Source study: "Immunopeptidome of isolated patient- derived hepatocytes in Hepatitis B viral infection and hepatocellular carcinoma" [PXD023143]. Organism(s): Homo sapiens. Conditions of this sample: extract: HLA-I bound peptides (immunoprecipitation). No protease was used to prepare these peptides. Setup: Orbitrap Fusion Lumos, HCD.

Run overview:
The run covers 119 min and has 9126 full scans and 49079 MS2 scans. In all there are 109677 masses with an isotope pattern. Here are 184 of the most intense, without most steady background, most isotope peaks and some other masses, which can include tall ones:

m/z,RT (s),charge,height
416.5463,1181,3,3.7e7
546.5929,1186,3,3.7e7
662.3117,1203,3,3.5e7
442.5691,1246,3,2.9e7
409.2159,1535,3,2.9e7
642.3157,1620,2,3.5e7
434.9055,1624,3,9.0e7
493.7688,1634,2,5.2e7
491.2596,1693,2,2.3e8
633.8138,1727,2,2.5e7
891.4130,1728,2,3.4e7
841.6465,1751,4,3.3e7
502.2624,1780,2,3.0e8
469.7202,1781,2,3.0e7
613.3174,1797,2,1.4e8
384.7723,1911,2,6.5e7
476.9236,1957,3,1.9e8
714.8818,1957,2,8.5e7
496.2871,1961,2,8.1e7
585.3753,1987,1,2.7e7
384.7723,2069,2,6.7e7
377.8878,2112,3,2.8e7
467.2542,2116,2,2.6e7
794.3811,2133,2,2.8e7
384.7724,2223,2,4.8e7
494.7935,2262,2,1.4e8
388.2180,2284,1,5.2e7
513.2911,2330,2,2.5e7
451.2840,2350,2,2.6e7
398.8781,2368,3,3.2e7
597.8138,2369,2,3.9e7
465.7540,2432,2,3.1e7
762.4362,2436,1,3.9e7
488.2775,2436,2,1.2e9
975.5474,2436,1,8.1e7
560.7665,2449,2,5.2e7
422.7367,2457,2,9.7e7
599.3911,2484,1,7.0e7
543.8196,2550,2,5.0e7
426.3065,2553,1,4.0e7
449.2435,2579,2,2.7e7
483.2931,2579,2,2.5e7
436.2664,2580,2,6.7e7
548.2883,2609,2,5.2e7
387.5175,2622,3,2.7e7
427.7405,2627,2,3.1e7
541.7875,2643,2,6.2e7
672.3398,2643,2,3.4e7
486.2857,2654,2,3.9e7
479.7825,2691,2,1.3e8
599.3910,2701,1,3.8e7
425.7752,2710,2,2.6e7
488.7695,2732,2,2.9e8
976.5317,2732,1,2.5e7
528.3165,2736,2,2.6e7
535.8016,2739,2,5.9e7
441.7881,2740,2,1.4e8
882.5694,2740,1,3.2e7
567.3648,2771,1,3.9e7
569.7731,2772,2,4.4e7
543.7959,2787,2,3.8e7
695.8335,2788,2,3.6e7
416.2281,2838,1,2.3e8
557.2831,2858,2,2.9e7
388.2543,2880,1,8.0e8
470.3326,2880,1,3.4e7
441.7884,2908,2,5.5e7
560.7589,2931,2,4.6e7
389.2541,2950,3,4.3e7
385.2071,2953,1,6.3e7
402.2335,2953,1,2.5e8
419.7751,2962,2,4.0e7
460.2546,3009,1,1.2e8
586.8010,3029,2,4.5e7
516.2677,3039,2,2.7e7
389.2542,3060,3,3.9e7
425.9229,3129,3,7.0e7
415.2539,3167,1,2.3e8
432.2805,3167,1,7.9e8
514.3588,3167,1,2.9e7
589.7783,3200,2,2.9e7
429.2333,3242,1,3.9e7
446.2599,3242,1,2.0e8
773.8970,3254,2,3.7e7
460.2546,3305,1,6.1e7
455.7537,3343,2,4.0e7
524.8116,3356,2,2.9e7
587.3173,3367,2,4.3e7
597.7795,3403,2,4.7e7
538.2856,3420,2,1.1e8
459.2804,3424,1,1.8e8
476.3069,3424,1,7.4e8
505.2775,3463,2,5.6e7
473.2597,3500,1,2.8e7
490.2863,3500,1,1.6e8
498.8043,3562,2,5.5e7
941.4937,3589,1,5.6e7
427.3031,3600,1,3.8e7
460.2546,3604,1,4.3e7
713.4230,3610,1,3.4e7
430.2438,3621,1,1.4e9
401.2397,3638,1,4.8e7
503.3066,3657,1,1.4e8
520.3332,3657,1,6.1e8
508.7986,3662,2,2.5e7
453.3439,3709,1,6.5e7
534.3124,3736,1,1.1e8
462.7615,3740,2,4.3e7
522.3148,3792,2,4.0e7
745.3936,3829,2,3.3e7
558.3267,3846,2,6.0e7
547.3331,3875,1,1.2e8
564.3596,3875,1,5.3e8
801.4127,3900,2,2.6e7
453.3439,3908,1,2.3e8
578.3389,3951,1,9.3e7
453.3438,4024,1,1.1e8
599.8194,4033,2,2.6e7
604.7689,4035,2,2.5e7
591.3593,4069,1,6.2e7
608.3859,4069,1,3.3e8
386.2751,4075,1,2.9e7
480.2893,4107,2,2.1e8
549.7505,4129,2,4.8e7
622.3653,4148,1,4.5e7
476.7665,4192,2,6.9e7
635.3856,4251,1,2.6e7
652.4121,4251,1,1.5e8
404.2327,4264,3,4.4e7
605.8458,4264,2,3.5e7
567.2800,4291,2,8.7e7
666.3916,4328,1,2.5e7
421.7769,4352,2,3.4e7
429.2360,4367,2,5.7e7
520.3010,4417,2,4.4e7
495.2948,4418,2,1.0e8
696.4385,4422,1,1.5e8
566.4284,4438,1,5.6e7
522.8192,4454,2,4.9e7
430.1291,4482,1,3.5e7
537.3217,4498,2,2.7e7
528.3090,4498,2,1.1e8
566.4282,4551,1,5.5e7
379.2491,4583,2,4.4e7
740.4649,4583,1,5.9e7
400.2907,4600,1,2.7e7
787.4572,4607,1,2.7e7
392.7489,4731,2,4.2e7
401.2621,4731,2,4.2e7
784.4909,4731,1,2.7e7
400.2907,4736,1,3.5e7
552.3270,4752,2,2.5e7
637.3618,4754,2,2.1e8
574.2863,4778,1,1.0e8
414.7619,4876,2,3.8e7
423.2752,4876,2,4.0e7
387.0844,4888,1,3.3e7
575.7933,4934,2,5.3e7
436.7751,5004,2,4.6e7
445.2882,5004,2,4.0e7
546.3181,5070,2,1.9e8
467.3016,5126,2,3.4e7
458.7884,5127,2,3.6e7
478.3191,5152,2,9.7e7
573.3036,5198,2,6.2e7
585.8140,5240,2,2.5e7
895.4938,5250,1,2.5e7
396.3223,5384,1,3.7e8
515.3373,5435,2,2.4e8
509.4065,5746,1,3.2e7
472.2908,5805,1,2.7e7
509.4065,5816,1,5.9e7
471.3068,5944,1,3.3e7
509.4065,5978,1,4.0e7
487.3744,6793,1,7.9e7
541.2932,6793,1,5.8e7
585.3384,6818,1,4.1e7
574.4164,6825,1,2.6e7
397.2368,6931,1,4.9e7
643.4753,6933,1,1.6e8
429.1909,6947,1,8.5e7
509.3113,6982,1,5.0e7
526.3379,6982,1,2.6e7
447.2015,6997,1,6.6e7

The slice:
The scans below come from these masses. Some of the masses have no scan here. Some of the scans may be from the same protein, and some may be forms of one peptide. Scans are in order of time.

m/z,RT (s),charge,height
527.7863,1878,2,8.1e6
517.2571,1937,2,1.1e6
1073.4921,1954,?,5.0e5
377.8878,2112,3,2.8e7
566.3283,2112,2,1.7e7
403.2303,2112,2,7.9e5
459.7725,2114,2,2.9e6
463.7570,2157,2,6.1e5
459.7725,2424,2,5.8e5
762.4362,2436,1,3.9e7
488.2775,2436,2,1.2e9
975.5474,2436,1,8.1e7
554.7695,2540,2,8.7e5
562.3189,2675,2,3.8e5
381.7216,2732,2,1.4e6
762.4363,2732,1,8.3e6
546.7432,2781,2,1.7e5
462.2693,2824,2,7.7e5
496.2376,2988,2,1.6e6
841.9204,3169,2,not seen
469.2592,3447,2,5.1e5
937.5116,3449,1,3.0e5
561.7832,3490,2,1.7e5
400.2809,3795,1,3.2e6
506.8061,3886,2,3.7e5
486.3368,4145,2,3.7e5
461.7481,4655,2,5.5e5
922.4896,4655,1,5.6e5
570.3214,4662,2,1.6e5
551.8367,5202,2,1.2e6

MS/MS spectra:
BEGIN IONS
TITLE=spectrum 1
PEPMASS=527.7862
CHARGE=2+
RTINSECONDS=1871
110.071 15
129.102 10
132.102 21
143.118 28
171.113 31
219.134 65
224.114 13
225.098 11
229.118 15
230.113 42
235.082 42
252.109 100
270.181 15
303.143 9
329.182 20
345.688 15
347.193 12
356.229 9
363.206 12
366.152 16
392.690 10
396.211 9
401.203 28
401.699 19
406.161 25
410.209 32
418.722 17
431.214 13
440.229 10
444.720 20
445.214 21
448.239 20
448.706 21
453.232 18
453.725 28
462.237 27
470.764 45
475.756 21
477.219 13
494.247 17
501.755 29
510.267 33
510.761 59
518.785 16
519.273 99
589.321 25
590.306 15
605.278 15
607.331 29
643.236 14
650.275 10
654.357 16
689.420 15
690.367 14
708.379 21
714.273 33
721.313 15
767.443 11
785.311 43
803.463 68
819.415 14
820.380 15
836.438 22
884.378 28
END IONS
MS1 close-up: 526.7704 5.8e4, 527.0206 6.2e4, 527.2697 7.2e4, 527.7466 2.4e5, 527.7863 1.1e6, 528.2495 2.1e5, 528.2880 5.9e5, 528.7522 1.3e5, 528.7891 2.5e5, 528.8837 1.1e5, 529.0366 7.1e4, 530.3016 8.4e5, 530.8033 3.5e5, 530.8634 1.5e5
Sequence: NHNKITQSL [99%]
Fragment matches:
- imm H, 110.07
- y1, 132.10
- y2, 219.13
- a2, 224.11
- int. TQ, 230.11
- b2-NH3, 235.08
- b2, 252.11
- y3-H2O, 329.18
- b6-H2O++, 345.69
- y3, 347.19
- int. NKI, 356.23
- b3, 366.15
- b7-NH3++, 410.21
- b7++, 418.72
- y4-NH3, 431.21
- y4, 448.24
- b8-H2O++, 453.23
- b8-NH3++, 453.73
- b8++, 462.24
- y8++, 470.76
- b4-NH3, 477.22
- b4, 494.25
- parent-H2O++, 518.79
- parent-NH3++, 519.27
- b5-H2O, 589.32
- b5-NH3, 590.31
- b5, 607.33
- y6, 689.42
- b6-H2O, 690.37
- b6, 708.38
- y7, 803.46
- b7-NH3, 819.42
- b7, 836.44

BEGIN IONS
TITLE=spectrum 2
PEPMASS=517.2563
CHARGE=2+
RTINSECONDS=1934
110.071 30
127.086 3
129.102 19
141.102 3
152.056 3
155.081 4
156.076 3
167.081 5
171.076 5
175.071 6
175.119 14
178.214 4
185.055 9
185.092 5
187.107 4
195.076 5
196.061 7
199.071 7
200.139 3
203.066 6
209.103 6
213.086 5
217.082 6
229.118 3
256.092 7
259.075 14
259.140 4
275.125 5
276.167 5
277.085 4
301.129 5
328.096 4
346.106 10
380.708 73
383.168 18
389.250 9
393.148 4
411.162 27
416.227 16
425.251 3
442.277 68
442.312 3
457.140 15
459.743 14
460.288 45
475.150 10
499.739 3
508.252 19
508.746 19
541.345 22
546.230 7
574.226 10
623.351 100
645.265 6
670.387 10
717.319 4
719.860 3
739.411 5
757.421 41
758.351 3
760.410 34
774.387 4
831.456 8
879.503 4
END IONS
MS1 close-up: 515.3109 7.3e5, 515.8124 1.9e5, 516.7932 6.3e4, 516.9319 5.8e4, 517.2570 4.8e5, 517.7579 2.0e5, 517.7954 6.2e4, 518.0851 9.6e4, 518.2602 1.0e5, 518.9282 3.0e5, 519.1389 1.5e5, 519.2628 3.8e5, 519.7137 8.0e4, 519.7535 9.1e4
Sequence: DSAHYALTR [99%]
Fragment matches:
- imm H, 110.07
- a2, 175.07
- y1, 175.12
- b2-H2O, 185.06
- b2, 203.07
- int. AH, 209.10
- b3-H2O, 256.09
- y2-NH3, 259.14
- y2, 276.17
- int. HY, 301.13
- y6++, 380.71
- a4, 383.17
- y3, 389.25
- b4-H2O, 393.15
- b4, 411.16
- y7++, 416.23
- y4-H2O, 442.28
- y8++, 459.74
- y4, 460.29
- parent-H2O++, 508.25
- parent-NH3++, 508.75
- a5, 546.23
- b5, 574.23
- y5, 623.35
- b6, 645.27
- b7, 758.35
- y6, 760.41

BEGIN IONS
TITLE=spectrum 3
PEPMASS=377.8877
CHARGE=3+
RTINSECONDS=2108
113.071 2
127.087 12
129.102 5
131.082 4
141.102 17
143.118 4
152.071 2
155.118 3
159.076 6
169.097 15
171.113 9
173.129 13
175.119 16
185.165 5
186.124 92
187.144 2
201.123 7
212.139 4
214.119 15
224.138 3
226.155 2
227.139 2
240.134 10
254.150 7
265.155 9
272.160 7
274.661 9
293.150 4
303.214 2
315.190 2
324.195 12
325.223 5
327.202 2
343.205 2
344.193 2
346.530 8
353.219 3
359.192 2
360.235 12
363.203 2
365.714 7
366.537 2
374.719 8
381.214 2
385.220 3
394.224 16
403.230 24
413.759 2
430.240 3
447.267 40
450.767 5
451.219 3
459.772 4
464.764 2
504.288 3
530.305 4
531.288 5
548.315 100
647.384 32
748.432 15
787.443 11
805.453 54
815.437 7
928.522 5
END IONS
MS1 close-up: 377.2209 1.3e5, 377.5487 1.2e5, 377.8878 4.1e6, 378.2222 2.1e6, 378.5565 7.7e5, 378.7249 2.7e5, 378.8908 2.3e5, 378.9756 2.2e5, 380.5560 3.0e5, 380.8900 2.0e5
Sequence: NVIGTVTSGKR [99%]
Fragment matches:
- int. GT-CO, 131.08
- int. IG-CO, 143.12
- int. GT, 159.08
- int. IG, 171.11
- int. TV-CO, 173.13
- y1, 175.12
- a2, 186.12
- int. TV, 201.12
- b2, 214.12
- y4++, 224.14
- int. IGT-H2O, 254.15
- int. IGT, 272.16
- y5++, 274.66
- y2, 303.21
- y6-H2O++, 315.19
- y6++, 324.20
- b3, 327.20
- y3-NH3, 343.21
- int. GTVT, 359.19
- y3, 360.24
- y7-H2O++, 365.71
- y7++, 374.72
- y8-H2O++, 394.22
- y8++, 403.23
- y4-NH3, 430.24
- y4, 447.27
- y9-H2O++, 450.77
- y9++, 459.77
- y5-H2O, 530.31
- y5-NH3, 531.29
- y5, 548.32
- y6, 647.38
- y7, 748.43
- y8-H2O, 787.44
- y8, 805.45

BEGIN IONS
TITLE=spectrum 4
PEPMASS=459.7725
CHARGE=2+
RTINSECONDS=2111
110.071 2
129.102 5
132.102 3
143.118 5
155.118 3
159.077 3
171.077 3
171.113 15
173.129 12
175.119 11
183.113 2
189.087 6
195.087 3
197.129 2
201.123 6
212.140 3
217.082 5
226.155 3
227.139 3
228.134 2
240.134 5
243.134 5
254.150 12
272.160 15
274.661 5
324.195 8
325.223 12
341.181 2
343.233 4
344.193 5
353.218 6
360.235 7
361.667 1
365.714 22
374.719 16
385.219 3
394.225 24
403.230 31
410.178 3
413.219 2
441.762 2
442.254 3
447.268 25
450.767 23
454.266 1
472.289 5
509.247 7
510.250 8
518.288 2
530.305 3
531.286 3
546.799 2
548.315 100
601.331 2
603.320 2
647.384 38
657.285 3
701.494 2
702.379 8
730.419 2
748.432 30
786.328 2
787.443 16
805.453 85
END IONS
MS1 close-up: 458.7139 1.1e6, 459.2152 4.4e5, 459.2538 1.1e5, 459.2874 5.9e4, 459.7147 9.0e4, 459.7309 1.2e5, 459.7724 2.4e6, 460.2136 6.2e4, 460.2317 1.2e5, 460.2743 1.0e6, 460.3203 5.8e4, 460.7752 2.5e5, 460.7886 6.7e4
Against scan 3, this peptide measures about 213.11 Da lighter. The peaks in common include that scan's y5, y5++, y6, y6++, y7, y7++, y8 and y8++.
Sequence: IGTVTSGKR [99%]
Fragment matches:
- a2, 143.12
- int. GT, 159.08
- int. TS-H2O, 171.08
- b2, 171.11
- int. TV-CO, 173.13
- y1, 175.12
- int. TV-H2O, 183.11
- int. TS, 189.09
- int. TV, 201.12
- b3-H2O, 254.15
- b3, 272.16
- y5++, 274.66
- y6++, 324.20
- b4-H2O, 353.22
- y3, 360.24
- y7-H2O++, 365.71
- y7++, 374.72
- y8-H2O++, 394.23
- y8++, 403.23
- y4, 447.27
- parent-H2O++, 450.77
- b5-H2O, 454.27
- y5-H2O, 530.31
- y5-NH3, 531.29
- y5, 548.32
- y6, 647.38
- y7-H2O, 730.42
- y7, 748.43
- y8-H2O, 787.44
- y8, 805.45

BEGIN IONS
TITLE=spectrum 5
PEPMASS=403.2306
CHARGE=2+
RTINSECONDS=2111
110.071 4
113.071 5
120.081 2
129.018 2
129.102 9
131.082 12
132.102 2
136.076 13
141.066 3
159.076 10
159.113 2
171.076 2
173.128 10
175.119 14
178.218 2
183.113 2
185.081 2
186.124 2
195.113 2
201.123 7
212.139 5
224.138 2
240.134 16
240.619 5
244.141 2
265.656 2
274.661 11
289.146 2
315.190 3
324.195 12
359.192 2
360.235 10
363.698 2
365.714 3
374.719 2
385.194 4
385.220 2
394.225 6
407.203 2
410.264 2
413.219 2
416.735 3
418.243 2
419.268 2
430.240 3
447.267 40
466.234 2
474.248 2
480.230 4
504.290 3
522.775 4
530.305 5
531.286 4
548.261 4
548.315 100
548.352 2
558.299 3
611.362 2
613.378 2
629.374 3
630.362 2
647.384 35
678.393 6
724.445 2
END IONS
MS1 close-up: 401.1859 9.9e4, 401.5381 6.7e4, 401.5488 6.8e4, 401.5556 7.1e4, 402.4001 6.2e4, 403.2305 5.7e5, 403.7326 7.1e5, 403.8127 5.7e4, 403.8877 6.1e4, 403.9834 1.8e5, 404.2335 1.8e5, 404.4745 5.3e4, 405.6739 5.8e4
Relative to scan 4, the neutral mass is about 113.08 Da lighter. Recurring here: scan 4's y1, y3, y4, y5, y5++, y6, y6++ and y7++. Shifted by that mass: that scan's b3 to 159.08 (b2 here).
Sequence: GTVTSGKR [99%]
Fragment matches:
- a2, 131.08
- b2-H2O, 141.07
- b2, 159.08
- int. TV-CO, 173.13
- y1, 175.12
- int. TV-H2O, 183.11
- int. GK, 186.12
- int. TV, 201.12
- y4++, 224.14
- b3-H2O, 240.13
- y5-H2O++, 265.66
- y5++, 274.66
- y6-H2O++, 315.19
- y6++, 324.20
- b4, 359.19
- y3, 360.24
- y7-H2O++, 365.71
- y7++, 374.72
- parent-H2O++, 394.23
- y4-NH3, 430.24
- y4, 447.27
- y5-H2O, 530.31
- y5-NH3, 531.29
- y5, 548.32
- y6-H2O, 629.37
- y6-NH3, 630.36
- y6, 647.38

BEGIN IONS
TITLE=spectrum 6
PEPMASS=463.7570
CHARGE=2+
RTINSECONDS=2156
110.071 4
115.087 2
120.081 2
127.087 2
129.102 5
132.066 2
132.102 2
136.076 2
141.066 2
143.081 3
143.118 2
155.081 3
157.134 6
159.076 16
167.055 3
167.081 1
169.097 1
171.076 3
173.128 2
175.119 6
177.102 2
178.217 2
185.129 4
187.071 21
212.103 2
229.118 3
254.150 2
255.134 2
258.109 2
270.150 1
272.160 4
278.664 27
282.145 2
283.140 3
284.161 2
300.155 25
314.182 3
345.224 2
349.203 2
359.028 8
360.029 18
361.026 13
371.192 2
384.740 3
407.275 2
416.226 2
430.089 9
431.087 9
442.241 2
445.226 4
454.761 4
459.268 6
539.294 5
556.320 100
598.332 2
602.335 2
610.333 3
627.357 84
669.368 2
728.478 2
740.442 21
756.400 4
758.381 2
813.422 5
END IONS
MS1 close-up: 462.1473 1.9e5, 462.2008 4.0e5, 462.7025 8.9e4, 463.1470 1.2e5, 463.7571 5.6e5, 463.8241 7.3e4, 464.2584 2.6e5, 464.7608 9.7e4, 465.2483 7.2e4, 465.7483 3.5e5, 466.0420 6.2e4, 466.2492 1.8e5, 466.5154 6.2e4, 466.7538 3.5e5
Sequence: DAIAPNAVR [99%]
Fragment matches:
- int. AI-CO, 157.13
- a2, 159.08
- int. AP, 169.10
- y1, 175.12
- int. AI, 185.13
- b2, 187.07
- int. PN, 212.10
- y5-NH3++, 270.15
- a3, 272.16
- y5++, 278.66
- b3-H2O, 282.15
- int. APN, 283.14
- b3, 300.16
- y6++, 314.18
- y3, 345.22
- b4, 371.19
- y4-NH3, 442.24
- y4, 459.27
- y5-NH3, 539.29
- y5, 556.32
- y6-NH3, 610.33
- y6, 627.36
- y7, 740.44

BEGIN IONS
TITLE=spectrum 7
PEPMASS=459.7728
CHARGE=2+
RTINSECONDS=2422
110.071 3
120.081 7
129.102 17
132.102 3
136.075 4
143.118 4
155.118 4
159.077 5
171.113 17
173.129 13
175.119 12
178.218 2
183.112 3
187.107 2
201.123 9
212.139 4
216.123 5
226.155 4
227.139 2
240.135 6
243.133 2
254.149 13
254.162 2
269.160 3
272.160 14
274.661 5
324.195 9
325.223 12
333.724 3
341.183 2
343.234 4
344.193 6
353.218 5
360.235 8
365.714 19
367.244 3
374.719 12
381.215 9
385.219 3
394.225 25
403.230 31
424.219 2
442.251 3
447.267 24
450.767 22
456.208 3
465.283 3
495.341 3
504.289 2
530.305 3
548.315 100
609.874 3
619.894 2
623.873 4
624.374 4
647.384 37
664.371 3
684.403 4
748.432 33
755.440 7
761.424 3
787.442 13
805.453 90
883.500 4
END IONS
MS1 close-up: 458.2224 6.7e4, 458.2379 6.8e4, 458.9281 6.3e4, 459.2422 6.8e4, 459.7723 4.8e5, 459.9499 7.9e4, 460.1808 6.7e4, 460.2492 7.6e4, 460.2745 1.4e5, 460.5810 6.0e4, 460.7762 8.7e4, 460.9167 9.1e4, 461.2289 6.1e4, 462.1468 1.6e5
The same precursor as scan 4, but 5 min later. Shared peaks include that scan's y5, y5++, y6, y6++, y7, y7++, y8 and y8++.
Sequence: IGTVTSGKR [99%]
Fragment matches:
- a2, 143.12
- int. GT, 159.08
- b2, 171.11
- int. TV-CO, 173.13
- y1, 175.12
- int. TV-H2O, 183.11
- int. TV, 201.12
- b3-H2O, 254.15
- b3, 272.16
- y5++, 274.66
- y6++, 324.20
- b4-H2O, 353.22
- y3, 360.24
- y7-H2O++, 365.71
- y7++, 374.72
- y8-H2O++, 394.23
- y8++, 403.23
- y4, 447.27
- parent-H2O++, 450.77
- y5-H2O, 530.31
- y5, 548.32
- y6, 647.38
- y7, 748.43
- y8-H2O, 787.44
- y8, 805.45

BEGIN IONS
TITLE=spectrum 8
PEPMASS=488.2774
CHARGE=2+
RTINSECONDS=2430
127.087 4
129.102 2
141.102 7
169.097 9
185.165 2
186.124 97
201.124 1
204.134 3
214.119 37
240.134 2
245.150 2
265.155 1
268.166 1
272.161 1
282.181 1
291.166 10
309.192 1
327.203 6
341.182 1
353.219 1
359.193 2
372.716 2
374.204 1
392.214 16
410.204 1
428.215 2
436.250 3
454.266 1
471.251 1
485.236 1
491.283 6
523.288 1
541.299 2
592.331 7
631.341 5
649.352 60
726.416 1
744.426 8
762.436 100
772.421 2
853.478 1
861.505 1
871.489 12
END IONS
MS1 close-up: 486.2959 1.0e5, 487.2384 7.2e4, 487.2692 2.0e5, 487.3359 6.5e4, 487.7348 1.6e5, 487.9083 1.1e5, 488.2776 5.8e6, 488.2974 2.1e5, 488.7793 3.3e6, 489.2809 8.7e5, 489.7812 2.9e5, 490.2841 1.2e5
Against scan 3, the neutral mass is about 156.10 Da lighter. The peaks in common include scan 3's b2 and b3. Shifted by that mass: scan 3's y3 to 204.13 (y2 here), y4 to 291.17 (y3 here), y5 to 392.21 (y4 here), y6 to 491.28 (y5 here), y7 to 592.33 (y6 here).
Sequence: NVIGTVTSGK [99%]
Fragment matches:
- y1-H2O, 129.10
- a2, 186.12
- int. TV, 201.12
- y2, 204.13
- b2, 214.12
- int. IGT, 272.16
- y3, 291.17
- b3-H2O, 309.19
- b3, 327.20
- int. GTVT, 359.19
- y8-H2O++, 372.72
- y4-H2O, 374.20
- y4, 392.21
- y5, 491.28
- y6, 592.33
- y7-H2O, 631.34
- y7, 649.35
- y8-H2O, 744.43
- y8, 762.44
- b8, 772.42
- y9, 861.51

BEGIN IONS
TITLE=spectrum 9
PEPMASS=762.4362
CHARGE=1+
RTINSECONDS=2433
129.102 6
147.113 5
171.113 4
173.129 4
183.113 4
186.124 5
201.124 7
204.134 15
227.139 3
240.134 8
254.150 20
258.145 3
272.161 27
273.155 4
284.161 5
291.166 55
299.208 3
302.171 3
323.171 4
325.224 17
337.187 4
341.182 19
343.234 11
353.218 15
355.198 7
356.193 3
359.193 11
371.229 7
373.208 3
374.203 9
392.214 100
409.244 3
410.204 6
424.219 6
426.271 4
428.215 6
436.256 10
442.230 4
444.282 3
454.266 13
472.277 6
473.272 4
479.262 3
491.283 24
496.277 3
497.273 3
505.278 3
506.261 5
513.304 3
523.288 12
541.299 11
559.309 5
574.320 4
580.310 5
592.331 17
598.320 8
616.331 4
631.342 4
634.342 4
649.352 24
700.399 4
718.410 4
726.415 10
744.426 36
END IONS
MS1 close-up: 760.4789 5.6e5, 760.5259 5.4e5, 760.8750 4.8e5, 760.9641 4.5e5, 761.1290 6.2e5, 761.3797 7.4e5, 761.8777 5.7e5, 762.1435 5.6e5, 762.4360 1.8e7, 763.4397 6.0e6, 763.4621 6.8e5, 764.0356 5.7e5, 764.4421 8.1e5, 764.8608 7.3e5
Against scan 4, the neutral mass is about 156.10 Da lighter. Shared peaks include that scan's b2 and b3. Shifted by that mass: that scan's y3 to 204.13 (y2 here), y4 to 291.17 (y3 here), y5 to 392.21 (y4 here), y6 to 491.28 (y5 here), y7 to 592.33 (y6 here).
Sequence: IGTVTSGK [99%]
Fragment matches:
- y1-H2O, 129.10
- y1, 147.11
- b2, 171.11
- int. TV-CO, 173.13
- int. TV-H2O, 183.11
- y2-H2O, 186.12
- int. TV, 201.12
- y2, 204.13
- int. GTV-H2O, 240.13
- int. GTV, 258.15
- b3, 272.16
- y3-H2O, 273.16
- int. TVT-H2O, 284.16
- y3, 291.17
- int. TVT, 302.17
- a4, 343.23
- b4-H2O, 353.22
- int. GTVT, 359.19
- b4, 371.23
- y4-H2O, 374.20
- y4, 392.21
- a5, 444.28
- b5-H2O, 454.27
- b5, 472.28
- y5-H2O, 473.27
- y5, 491.28
- b6-H2O, 541.30
- b6, 559.31
- y6-H2O, 574.32
- y6, 592.33
- b7-H2O, 598.32
- b7, 616.33
- y7-H2O, 631.34
- y7, 649.35
- parent-H2O, 744.43

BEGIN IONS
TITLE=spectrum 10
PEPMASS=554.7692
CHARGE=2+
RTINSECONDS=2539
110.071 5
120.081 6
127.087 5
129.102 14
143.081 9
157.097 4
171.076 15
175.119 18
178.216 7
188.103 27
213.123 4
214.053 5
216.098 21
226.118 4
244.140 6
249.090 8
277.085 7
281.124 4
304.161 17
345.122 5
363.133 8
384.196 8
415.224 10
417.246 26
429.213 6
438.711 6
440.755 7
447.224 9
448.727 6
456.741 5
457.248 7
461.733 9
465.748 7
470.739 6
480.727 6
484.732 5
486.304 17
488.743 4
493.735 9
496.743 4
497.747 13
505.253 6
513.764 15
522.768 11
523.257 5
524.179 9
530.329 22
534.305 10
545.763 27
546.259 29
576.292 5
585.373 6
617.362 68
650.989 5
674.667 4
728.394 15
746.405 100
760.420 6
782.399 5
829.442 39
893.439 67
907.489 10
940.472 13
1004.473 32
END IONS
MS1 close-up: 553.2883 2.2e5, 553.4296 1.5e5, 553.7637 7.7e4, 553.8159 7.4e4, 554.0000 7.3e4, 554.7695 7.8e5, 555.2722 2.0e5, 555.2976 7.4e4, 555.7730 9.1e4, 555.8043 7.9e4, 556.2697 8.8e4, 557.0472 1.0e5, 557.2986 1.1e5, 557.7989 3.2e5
Sequence: NTM[Oxidation]ESLLER [99%]
Fragment matches:
- y1, 175.12
- a2, 188.10
- b2, 216.10
- int. TM[Oxidation], 249.09
- int. M[Oxidation]E, 277.09
- y2, 304.16
- b3-H2O, 345.12
- b3, 363.13
- y7-CH4SO++, 415.22
- y3, 417.25
- y7-NH3++, 438.71
- y7++, 447.22
- y8-CH4SO++, 465.75
- y8-H2O++, 488.74
- y8++, 497.75
- parent-CH4SO++, 522.77
- y4, 530.33
- parent-H2O++, 545.76
- parent-NH3++, 546.26
- y5, 617.36
- y6-H2O, 728.39
- y6, 746.41
- y7-CH4SO, 829.44
- y7, 893.44

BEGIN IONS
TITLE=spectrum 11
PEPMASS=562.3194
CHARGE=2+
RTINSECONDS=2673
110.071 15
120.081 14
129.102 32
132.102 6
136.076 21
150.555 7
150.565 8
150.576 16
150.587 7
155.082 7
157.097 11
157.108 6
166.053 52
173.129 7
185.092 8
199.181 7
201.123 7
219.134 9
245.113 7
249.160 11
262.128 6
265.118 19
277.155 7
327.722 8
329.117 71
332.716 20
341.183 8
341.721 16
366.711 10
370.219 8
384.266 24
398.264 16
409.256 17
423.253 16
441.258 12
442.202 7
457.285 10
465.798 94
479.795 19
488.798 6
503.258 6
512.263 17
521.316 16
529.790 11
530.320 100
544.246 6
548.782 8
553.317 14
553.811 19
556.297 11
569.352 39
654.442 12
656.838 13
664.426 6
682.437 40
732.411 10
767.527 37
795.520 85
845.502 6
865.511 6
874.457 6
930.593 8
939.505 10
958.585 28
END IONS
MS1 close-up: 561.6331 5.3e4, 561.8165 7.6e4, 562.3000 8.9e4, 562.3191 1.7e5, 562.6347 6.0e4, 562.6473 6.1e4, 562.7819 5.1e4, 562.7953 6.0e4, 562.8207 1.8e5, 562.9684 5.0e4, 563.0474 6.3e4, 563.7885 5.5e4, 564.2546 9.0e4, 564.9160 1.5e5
Sequence: RNVAKLLYM[Oxidation] [99%]
Fragment matches:
- imm Y, 136.08
- y1, 166.05
- int. LY-CO, 249.16
- y2-CH4SO, 265.12
- int. LY, 277.16
- y2, 329.12
- b6-H2O++, 332.72
- b6++, 341.72
- b3, 370.22
- b7++, 398.26
- b4, 441.26
- y3, 442.20
- b8++, 479.80
- parent-CH4SO++, 530.32
- parent-H2O++, 553.32
- b5, 569.35
- a6, 654.44
- b6-H2O, 664.43
- b6, 682.44
- a7, 767.53
- b7, 795.52
- a8, 930.59
- b8, 958.59

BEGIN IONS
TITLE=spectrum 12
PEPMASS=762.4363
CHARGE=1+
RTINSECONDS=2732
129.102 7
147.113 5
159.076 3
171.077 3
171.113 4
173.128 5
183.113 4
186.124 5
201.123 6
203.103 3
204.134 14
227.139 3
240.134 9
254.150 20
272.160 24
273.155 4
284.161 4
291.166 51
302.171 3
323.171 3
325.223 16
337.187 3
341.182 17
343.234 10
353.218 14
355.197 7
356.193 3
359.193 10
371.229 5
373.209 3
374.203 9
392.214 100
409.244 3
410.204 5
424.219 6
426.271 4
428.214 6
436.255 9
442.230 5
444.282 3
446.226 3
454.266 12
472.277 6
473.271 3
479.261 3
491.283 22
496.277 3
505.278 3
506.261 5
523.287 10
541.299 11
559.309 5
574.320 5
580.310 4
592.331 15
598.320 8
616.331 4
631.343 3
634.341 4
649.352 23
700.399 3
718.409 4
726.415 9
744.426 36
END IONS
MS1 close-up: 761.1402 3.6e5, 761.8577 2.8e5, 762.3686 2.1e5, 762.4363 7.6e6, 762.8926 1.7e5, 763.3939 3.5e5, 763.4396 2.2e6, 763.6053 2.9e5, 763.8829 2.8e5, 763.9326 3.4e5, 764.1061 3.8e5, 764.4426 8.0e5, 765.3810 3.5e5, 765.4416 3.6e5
The same precursor as scan 9, but 5 min later. The peaks in common include scan 9's b7, y1, y2, y3, y4, y5, y6 and y7.
Sequence: IGTVTSGK [99%]
Fragment matches:
- y1-H2O, 129.10
- y1, 147.11
- int. GT, 159.08
- b2, 171.11
- int. TV-CO, 173.13
- int. TV-H2O, 183.11
- y2-H2O, 186.12
- int. TV, 201.12
- y2, 204.13
- b3, 272.16
- y3-H2O, 273.16
- int. TVT-H2O, 284.16
- y3, 291.17
- int. TVT, 302.17
- a4, 343.23
- b4-H2O, 353.22
- int. GTVT, 359.19
- b4, 371.23
- y4-H2O, 374.20
- y4, 392.21
- a5, 444.28
- b5-H2O, 454.27
- b5, 472.28
- y5-H2O, 473.27
- y5, 491.28
- b6-H2O, 541.30
- b6, 559.31
- y6-H2O, 574.32
- y6, 592.33
- b7-H2O, 598.32
- b7, 616.33
- y7-H2O, 631.34
- y7, 649.35
- parent-H2O, 744.43

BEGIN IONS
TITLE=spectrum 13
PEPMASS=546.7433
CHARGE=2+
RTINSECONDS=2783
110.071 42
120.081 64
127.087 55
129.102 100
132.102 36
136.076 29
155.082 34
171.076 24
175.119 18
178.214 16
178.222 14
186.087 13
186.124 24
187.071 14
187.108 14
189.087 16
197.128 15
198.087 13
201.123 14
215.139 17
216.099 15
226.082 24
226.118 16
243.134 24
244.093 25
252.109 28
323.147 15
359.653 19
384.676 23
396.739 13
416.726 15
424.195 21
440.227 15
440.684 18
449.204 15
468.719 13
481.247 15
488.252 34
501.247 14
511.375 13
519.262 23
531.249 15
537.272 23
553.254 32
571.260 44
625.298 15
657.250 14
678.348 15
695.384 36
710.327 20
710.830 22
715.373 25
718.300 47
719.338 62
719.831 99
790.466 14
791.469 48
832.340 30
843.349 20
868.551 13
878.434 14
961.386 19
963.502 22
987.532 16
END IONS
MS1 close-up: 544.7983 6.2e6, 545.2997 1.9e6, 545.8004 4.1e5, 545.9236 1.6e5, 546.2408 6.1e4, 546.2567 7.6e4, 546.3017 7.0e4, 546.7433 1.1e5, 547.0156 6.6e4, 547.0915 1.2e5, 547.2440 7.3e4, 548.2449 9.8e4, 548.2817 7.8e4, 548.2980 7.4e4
Sequence: NHATFM[Oxidation]NEL [99%]
Fragment matches:
- imm H, 110.07
- imm F, 120.08
- y1, 132.10
- y2-H2O, 243.13
- b2, 252.11
- b3, 323.15
- b6++, 359.65
- b4, 424.20
- b5-H2O, 553.25
- b5, 571.26
- b6, 718.30
- b7, 832.34
- b8, 961.39

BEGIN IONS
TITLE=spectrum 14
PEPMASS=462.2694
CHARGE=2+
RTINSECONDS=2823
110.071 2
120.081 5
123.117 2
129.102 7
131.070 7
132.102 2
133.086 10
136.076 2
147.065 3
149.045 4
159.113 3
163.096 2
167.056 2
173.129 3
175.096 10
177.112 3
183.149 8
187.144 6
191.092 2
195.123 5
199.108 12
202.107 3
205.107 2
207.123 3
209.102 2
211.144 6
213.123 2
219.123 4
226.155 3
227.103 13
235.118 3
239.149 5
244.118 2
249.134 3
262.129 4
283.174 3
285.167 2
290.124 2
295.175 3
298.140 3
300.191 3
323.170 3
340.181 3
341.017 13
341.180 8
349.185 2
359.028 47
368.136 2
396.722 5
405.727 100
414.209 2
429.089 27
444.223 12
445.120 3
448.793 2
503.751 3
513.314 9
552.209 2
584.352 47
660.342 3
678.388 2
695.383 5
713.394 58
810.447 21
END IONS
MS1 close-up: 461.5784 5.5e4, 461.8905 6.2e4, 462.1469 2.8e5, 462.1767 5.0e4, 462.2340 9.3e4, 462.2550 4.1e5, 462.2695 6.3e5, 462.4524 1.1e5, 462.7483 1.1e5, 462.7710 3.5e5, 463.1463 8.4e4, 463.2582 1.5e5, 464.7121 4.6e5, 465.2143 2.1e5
Sequence: LPEAGRPAL [99%]
Fragment matches:
- y1, 132.10
- a2, 183.15
- int. PE-CO, 199.11
- b2, 211.14
- int. PE, 227.10
- int. AGR, 285.17
- int. PEA, 298.14
- y3, 300.19
- b8++, 396.72
- y8++, 405.73
- int. EAGR, 414.21
- y5, 513.31
- y6, 584.35
- y7-H2O, 695.38
- y7, 713.39
- y8, 810.45

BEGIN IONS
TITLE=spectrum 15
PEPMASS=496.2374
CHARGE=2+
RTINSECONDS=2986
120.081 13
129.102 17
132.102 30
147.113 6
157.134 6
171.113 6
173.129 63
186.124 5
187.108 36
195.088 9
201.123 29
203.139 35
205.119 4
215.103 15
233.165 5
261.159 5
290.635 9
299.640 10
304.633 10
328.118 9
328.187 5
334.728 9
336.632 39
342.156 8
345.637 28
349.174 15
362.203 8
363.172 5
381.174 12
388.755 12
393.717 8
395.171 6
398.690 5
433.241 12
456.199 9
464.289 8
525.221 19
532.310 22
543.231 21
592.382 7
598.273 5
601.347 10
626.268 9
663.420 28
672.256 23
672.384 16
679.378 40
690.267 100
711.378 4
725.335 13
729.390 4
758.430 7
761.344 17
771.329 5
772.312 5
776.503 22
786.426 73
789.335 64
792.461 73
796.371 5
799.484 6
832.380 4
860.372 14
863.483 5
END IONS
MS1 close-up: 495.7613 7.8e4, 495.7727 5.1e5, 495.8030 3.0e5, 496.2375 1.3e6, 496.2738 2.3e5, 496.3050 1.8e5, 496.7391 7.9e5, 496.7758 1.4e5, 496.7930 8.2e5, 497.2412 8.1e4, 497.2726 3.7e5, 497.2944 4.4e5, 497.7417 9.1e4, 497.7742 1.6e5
Sequence: GHFNSM[Oxidation]VAL [99%]
Fragment matches:
- imm F, 120.08
- y1, 132.10
- b2, 195.09
- y2, 203.14
- b6-H2O++, 336.63
- b3, 342.16
- b6++, 345.64
- b7++, 395.17
- b4, 456.20
- b5-H2O, 525.22
- b5, 543.23
- b6-CH4SO, 626.27
- b6-H2O, 672.26
- b6, 690.27
- b7-CH4SO, 725.34
- a7, 761.34
- b7-H2O, 771.33
- b7-NH3, 772.31
- b7, 789.34
- b8-CH4SO, 796.37
- a8, 832.38
- b8, 860.37

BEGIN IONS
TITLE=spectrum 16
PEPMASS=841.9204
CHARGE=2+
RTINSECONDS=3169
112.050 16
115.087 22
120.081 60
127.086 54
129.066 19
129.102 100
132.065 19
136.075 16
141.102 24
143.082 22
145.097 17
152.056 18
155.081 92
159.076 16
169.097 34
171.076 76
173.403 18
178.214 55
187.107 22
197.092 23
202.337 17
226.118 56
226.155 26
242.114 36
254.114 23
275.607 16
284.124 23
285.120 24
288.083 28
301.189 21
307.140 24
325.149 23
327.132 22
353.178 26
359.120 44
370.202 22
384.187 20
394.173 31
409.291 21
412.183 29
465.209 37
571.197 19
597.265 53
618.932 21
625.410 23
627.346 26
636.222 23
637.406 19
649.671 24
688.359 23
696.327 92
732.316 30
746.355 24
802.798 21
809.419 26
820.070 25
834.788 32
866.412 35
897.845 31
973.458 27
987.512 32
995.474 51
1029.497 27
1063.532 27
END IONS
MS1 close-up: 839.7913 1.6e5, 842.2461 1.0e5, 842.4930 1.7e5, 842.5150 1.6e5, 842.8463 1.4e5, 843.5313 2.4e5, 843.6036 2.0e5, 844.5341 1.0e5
Sequence: no peptide assigned

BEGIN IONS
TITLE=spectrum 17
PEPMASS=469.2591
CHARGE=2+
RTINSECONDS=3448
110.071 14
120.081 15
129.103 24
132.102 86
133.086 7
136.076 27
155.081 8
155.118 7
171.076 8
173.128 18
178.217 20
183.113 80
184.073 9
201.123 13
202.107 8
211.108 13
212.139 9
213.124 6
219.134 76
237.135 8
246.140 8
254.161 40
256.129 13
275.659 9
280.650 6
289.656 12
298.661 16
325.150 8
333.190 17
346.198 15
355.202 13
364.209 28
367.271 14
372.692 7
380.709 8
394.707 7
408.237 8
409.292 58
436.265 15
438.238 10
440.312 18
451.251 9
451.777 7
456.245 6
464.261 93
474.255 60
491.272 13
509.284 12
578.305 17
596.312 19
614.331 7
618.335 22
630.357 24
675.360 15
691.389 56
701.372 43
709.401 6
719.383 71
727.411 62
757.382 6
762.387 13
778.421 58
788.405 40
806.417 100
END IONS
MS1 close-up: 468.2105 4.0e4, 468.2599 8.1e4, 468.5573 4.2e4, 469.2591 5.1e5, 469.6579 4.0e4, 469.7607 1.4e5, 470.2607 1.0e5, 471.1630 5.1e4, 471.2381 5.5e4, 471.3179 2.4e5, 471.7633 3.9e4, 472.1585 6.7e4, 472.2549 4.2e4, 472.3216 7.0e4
Sequence: [Gln->pyro-Glu]-QVPRPGTSL [99%]
Fragment matches:
- y1, 132.10
- int. PG, 155.08
- a2, 183.11
- y2-H2O, 201.12
- b2, 211.11
- y2, 219.13
- int. PR, 254.16
- int. PGT, 256.13
- y7-H2O++, 355.20
- y7++, 364.21
- b8-H2O++, 394.71
- int. PRPG, 408.24
- a4, 436.27
- y5-H2O, 456.25
- b4, 464.26
- y5, 474.26
- int. PRPGT, 509.28
- int. PRPGTS, 596.31
- b6, 618.34
- y6, 630.36
- a7, 691.39
- b7-H2O, 701.37
- y7-H2O, 709.40
- b7, 719.38
- y7, 727.41
- a8, 778.42
- b8-H2O, 788.41
- b8, 806.42

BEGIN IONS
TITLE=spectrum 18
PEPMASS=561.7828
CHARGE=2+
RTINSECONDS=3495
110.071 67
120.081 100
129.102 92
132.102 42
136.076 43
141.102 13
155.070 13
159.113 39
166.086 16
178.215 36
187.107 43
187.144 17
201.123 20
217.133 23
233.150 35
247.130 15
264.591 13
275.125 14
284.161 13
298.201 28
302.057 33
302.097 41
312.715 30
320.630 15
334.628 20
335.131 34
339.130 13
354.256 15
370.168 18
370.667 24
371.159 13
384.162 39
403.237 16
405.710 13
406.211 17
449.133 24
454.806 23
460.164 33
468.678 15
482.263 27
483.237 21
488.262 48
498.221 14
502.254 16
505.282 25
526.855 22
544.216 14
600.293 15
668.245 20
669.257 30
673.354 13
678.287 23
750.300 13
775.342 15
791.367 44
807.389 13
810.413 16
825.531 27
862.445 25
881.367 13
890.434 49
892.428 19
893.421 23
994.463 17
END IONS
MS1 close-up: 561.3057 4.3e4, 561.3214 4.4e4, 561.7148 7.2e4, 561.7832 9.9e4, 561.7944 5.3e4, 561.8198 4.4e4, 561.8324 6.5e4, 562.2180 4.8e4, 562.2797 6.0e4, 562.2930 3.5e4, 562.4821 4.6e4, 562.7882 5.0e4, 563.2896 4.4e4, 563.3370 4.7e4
Sequence: KTSDQIHFF [99%]
Fragment matches:
- imm H, 110.07
- imm F, 120.08
- y1, 166.09
- b7++, 405.71
- b6, 673.35
- b7, 810.41
- y7, 893.42
- y8, 994.46

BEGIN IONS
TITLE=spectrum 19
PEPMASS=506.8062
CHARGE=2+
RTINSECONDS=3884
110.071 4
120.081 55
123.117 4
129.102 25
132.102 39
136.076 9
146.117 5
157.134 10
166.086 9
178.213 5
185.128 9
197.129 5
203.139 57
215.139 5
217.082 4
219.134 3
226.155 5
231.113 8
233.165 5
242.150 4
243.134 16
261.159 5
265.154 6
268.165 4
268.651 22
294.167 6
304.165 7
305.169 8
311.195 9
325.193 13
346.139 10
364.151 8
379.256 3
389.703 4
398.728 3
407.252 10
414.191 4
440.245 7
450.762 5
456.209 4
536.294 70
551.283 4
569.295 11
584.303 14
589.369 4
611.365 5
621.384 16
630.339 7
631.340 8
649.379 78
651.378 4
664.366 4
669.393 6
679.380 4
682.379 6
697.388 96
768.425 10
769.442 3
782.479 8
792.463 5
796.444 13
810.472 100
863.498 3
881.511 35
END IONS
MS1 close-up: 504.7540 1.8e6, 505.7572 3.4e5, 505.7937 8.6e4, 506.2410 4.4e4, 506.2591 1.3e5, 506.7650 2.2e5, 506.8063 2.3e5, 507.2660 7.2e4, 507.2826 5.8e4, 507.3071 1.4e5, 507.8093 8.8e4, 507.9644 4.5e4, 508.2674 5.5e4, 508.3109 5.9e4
Sequence: KPTEGALIAL [98%]
Fragment matches:
- y1, 132.10
- y2-H2O, 185.13
- y2, 203.14
- b2, 226.16
- int. GAL, 242.15
- int. PTEGA, 456.21
- int. PTEGAL, 569.30
- b6, 584.30
- a7, 669.39
- b7-H2O, 679.38
- b7, 697.39
- y8-H2O, 769.44
- a8, 782.48
- b8-H2O, 792.46
- b8, 810.47
- b9-H2O, 863.50
- b9, 881.51

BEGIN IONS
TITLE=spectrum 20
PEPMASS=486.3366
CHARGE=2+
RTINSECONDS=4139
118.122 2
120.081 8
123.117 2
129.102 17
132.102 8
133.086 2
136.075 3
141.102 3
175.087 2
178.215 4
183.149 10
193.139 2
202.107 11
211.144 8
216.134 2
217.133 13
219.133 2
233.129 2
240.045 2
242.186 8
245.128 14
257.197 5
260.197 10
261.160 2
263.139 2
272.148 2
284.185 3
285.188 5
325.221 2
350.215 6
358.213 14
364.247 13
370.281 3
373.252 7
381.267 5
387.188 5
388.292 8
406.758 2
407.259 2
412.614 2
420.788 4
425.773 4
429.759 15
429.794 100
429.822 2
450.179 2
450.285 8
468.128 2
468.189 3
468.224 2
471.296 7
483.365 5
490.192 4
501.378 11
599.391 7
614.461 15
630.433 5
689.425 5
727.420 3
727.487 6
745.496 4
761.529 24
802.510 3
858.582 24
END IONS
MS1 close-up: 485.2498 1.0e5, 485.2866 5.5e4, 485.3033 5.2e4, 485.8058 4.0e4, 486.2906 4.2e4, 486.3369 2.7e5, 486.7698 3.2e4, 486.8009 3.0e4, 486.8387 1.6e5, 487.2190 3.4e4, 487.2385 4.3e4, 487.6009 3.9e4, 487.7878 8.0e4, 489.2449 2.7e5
Sequence: IPFLLKKL [98%]
Fragment matches:
- imm F, 120.08
- y1, 132.10
- a2, 183.15
- b2, 211.14
- int. PF-CO, 217.13
- y2-H2O, 242.19
- int. PF, 245.13
- int. KK, 257.20
- y2, 260.20
- int. FL, 261.16
- b3, 358.21
- y3-H2O, 370.28
- y6++, 381.27
- y3, 388.29
- b7++, 420.79
- y7++, 429.79
- b4, 471.30
- y4-H2O, 483.37
- y4, 501.38
- int. PFLLK, 599.39
- y5, 614.46
- int. PFLLKK, 727.49
- y6, 761.53
- y7, 858.58

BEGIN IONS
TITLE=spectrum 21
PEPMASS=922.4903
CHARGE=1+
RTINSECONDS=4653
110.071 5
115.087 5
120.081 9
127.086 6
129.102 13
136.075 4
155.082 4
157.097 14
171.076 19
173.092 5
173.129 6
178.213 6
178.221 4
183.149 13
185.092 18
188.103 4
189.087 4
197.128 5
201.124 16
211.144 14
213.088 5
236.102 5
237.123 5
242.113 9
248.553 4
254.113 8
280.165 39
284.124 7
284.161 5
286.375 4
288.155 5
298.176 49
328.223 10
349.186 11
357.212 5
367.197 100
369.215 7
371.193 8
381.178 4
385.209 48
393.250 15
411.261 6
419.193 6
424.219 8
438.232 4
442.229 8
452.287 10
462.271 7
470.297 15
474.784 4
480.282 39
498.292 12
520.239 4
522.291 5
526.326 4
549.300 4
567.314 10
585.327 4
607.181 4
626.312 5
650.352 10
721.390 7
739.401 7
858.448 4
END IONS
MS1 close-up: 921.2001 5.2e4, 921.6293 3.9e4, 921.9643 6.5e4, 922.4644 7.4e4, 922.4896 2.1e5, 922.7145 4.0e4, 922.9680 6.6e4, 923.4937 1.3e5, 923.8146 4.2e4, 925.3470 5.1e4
Sequence: SPLSISTAF [99%]
Fragment matches:
- imm F, 120.08
- int. TA-H2O, 155.08
- a2, 157.10
- int. ST-H2O, 171.08
- int. TA, 173.09
- int. LS-CO, 173.13
- int. PL-CO, 183.15
- b2, 185.09
- int. ST, 189.09
- int. LS, 201.12
- int. PL, 211.14
- y2, 237.12
- int. SIS, 288.16
- b3, 298.18
- a4, 357.21
- b4-H2O, 367.20
- b4, 385.21
- int. PLSI, 411.26
- a5, 470.30
- b5-H2O, 480.28
- b5, 498.29
- b6-H2O, 567.31
- b6, 585.33
- b8-H2O, 739.40

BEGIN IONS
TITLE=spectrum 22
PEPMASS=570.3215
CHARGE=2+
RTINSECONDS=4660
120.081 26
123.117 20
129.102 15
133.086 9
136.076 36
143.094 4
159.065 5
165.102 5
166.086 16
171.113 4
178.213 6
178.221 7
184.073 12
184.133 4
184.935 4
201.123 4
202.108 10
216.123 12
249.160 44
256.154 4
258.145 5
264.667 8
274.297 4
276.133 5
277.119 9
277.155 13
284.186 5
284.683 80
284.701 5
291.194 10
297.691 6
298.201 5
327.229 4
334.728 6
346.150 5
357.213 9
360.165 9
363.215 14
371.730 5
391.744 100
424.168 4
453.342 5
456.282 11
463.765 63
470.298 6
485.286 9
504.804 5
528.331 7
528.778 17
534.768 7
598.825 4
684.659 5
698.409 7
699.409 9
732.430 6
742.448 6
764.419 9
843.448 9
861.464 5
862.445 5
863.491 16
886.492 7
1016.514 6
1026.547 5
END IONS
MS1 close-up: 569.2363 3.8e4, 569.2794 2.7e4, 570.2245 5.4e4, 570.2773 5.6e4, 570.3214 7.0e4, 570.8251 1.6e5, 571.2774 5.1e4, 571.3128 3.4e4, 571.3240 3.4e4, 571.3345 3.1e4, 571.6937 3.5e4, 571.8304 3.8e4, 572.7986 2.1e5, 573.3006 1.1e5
Sequence: LYVEKVLEF [99%]
Fragment matches:
- imm F, 120.08
- imm Y, 136.08
- y1, 166.09
- a2, 249.16
- y2-H2O, 277.12
- b2, 277.16
- int. VEK, 357.21
- int. VEKV, 456.28
- int. EKVL, 470.30
- b6, 732.43
- y6, 764.42
- y7, 863.49
- y8, 1026.55

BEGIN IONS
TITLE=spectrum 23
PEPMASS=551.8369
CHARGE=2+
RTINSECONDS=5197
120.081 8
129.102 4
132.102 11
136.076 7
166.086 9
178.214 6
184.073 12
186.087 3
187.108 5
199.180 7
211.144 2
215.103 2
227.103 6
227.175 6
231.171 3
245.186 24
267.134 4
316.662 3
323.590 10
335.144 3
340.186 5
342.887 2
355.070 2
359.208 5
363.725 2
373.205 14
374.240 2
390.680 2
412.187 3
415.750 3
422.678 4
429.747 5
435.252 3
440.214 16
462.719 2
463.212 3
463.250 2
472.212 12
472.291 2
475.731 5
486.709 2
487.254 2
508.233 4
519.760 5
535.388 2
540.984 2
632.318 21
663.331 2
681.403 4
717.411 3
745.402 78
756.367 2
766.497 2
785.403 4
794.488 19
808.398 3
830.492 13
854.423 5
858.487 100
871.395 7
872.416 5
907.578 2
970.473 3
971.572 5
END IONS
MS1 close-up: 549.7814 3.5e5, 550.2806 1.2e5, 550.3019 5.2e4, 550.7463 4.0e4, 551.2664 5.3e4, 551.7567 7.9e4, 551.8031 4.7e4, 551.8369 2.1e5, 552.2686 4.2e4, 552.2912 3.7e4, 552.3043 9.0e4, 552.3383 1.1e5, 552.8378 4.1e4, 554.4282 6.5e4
Sequence: LLFFSHLIL [75%]; or M[Oxidation]RSLGALLLL [10%]
Fragment matches under the best match:
- imm F, 120.08
- y1, 132.10
- a2, 199.18
- b2, 227.18
- y2, 245.19
- b6++, 373.21
- b3, 374.24
- b7++, 429.75
- a6, 717.41
- b6, 745.40
- a7, 830.49
- b7, 858.49
- b8, 971.57

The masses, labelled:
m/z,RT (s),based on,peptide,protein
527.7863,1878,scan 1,NHNKITQSL,CYFIP1
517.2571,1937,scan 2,DSAHYALTR,CYFIP1
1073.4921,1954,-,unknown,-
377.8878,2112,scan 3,NVIGTVTSGKR,SERPINC1
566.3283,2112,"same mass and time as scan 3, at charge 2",NVIGTVTSGKR,SERPINC1
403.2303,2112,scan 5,GTVTSGKR,SERPINC1
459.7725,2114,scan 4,IGTVTSGKR,SERPINC1
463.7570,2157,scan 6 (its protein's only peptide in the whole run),DAIAPNAVR,PLS1 (rests on one peptide)
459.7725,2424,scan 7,IGTVTSGKR,SERPINC1
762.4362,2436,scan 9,IGTVTSGK,SERPINC1
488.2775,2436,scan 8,NVIGTVTSGK,SERPINC1
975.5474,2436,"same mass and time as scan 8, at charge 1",NVIGTVTSGK,SERPINC1
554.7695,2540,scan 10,NTM[Oxidation]ESLLER,YKT6
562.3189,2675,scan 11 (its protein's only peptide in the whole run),RNVAKLLYM[Oxidation],AP1G1 (rests on one peptide)
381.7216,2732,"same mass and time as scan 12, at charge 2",IGTVTSGK,SERPINC1
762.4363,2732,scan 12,IGTVTSGK,SERPINC1
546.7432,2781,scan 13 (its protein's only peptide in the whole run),NHATFM[Oxidation]NEL,INTS6 (rests on one peptide)
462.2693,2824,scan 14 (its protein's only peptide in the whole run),LPEAGRPAL,VWCE (rests on one peptide)
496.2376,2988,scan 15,GHFNSM[Oxidation]VAL,PWP2
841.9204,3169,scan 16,unknown,-
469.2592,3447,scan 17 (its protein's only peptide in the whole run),[Gln->pyro-Glu]-QVPRPGTSL,TTC8 (rests on one peptide)
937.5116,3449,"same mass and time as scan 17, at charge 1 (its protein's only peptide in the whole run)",[Gln->pyro-Glu]-QVPRPGTSL,TTC8 (rests on one peptide)
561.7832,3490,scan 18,KTSDQIHFF,SERPINC1
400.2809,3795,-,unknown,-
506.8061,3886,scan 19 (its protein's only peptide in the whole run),KPTEGALIAL,ATP2C1 (rests on one peptide)
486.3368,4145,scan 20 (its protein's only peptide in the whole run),IPFLLKKL,NIBAN2 (rests on one peptide)
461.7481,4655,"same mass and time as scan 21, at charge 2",SPLSISTAF,SERPINC1 (or a close relative)
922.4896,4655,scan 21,SPLSISTAF,SERPINC1 (or a close relative)
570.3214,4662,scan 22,LYVEKVLEF,PWP2
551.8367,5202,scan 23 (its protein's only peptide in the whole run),LLFFSHLIL (uncertain),"FGF5, if the peptide is right (rests on one peptide)"

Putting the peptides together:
- Scans 1 and 2: 2 peptides of Cytoplasmic FMR1-interacting protein 1 (CYFIP1, Q7L576). These scans cover residues 216-224 and 673-681 of its 1253 residues.
- Scans 3, 4, 5, 7, 8, 9, 12, 18 and 21: 7 peptides of Antithrombin-III (SERPINC1, P01008). These scans cover residues 4-14, 111-119 and 146-154 of its 464 residues. 1 of the peptides could also come from a close relative.
- Scans 15 and 22: 2 peptides of Periodic tryptophan protein 2 homolog (PWP2, Q15269). These scans cover residues 371-379 and 797-805 of its 919 residues.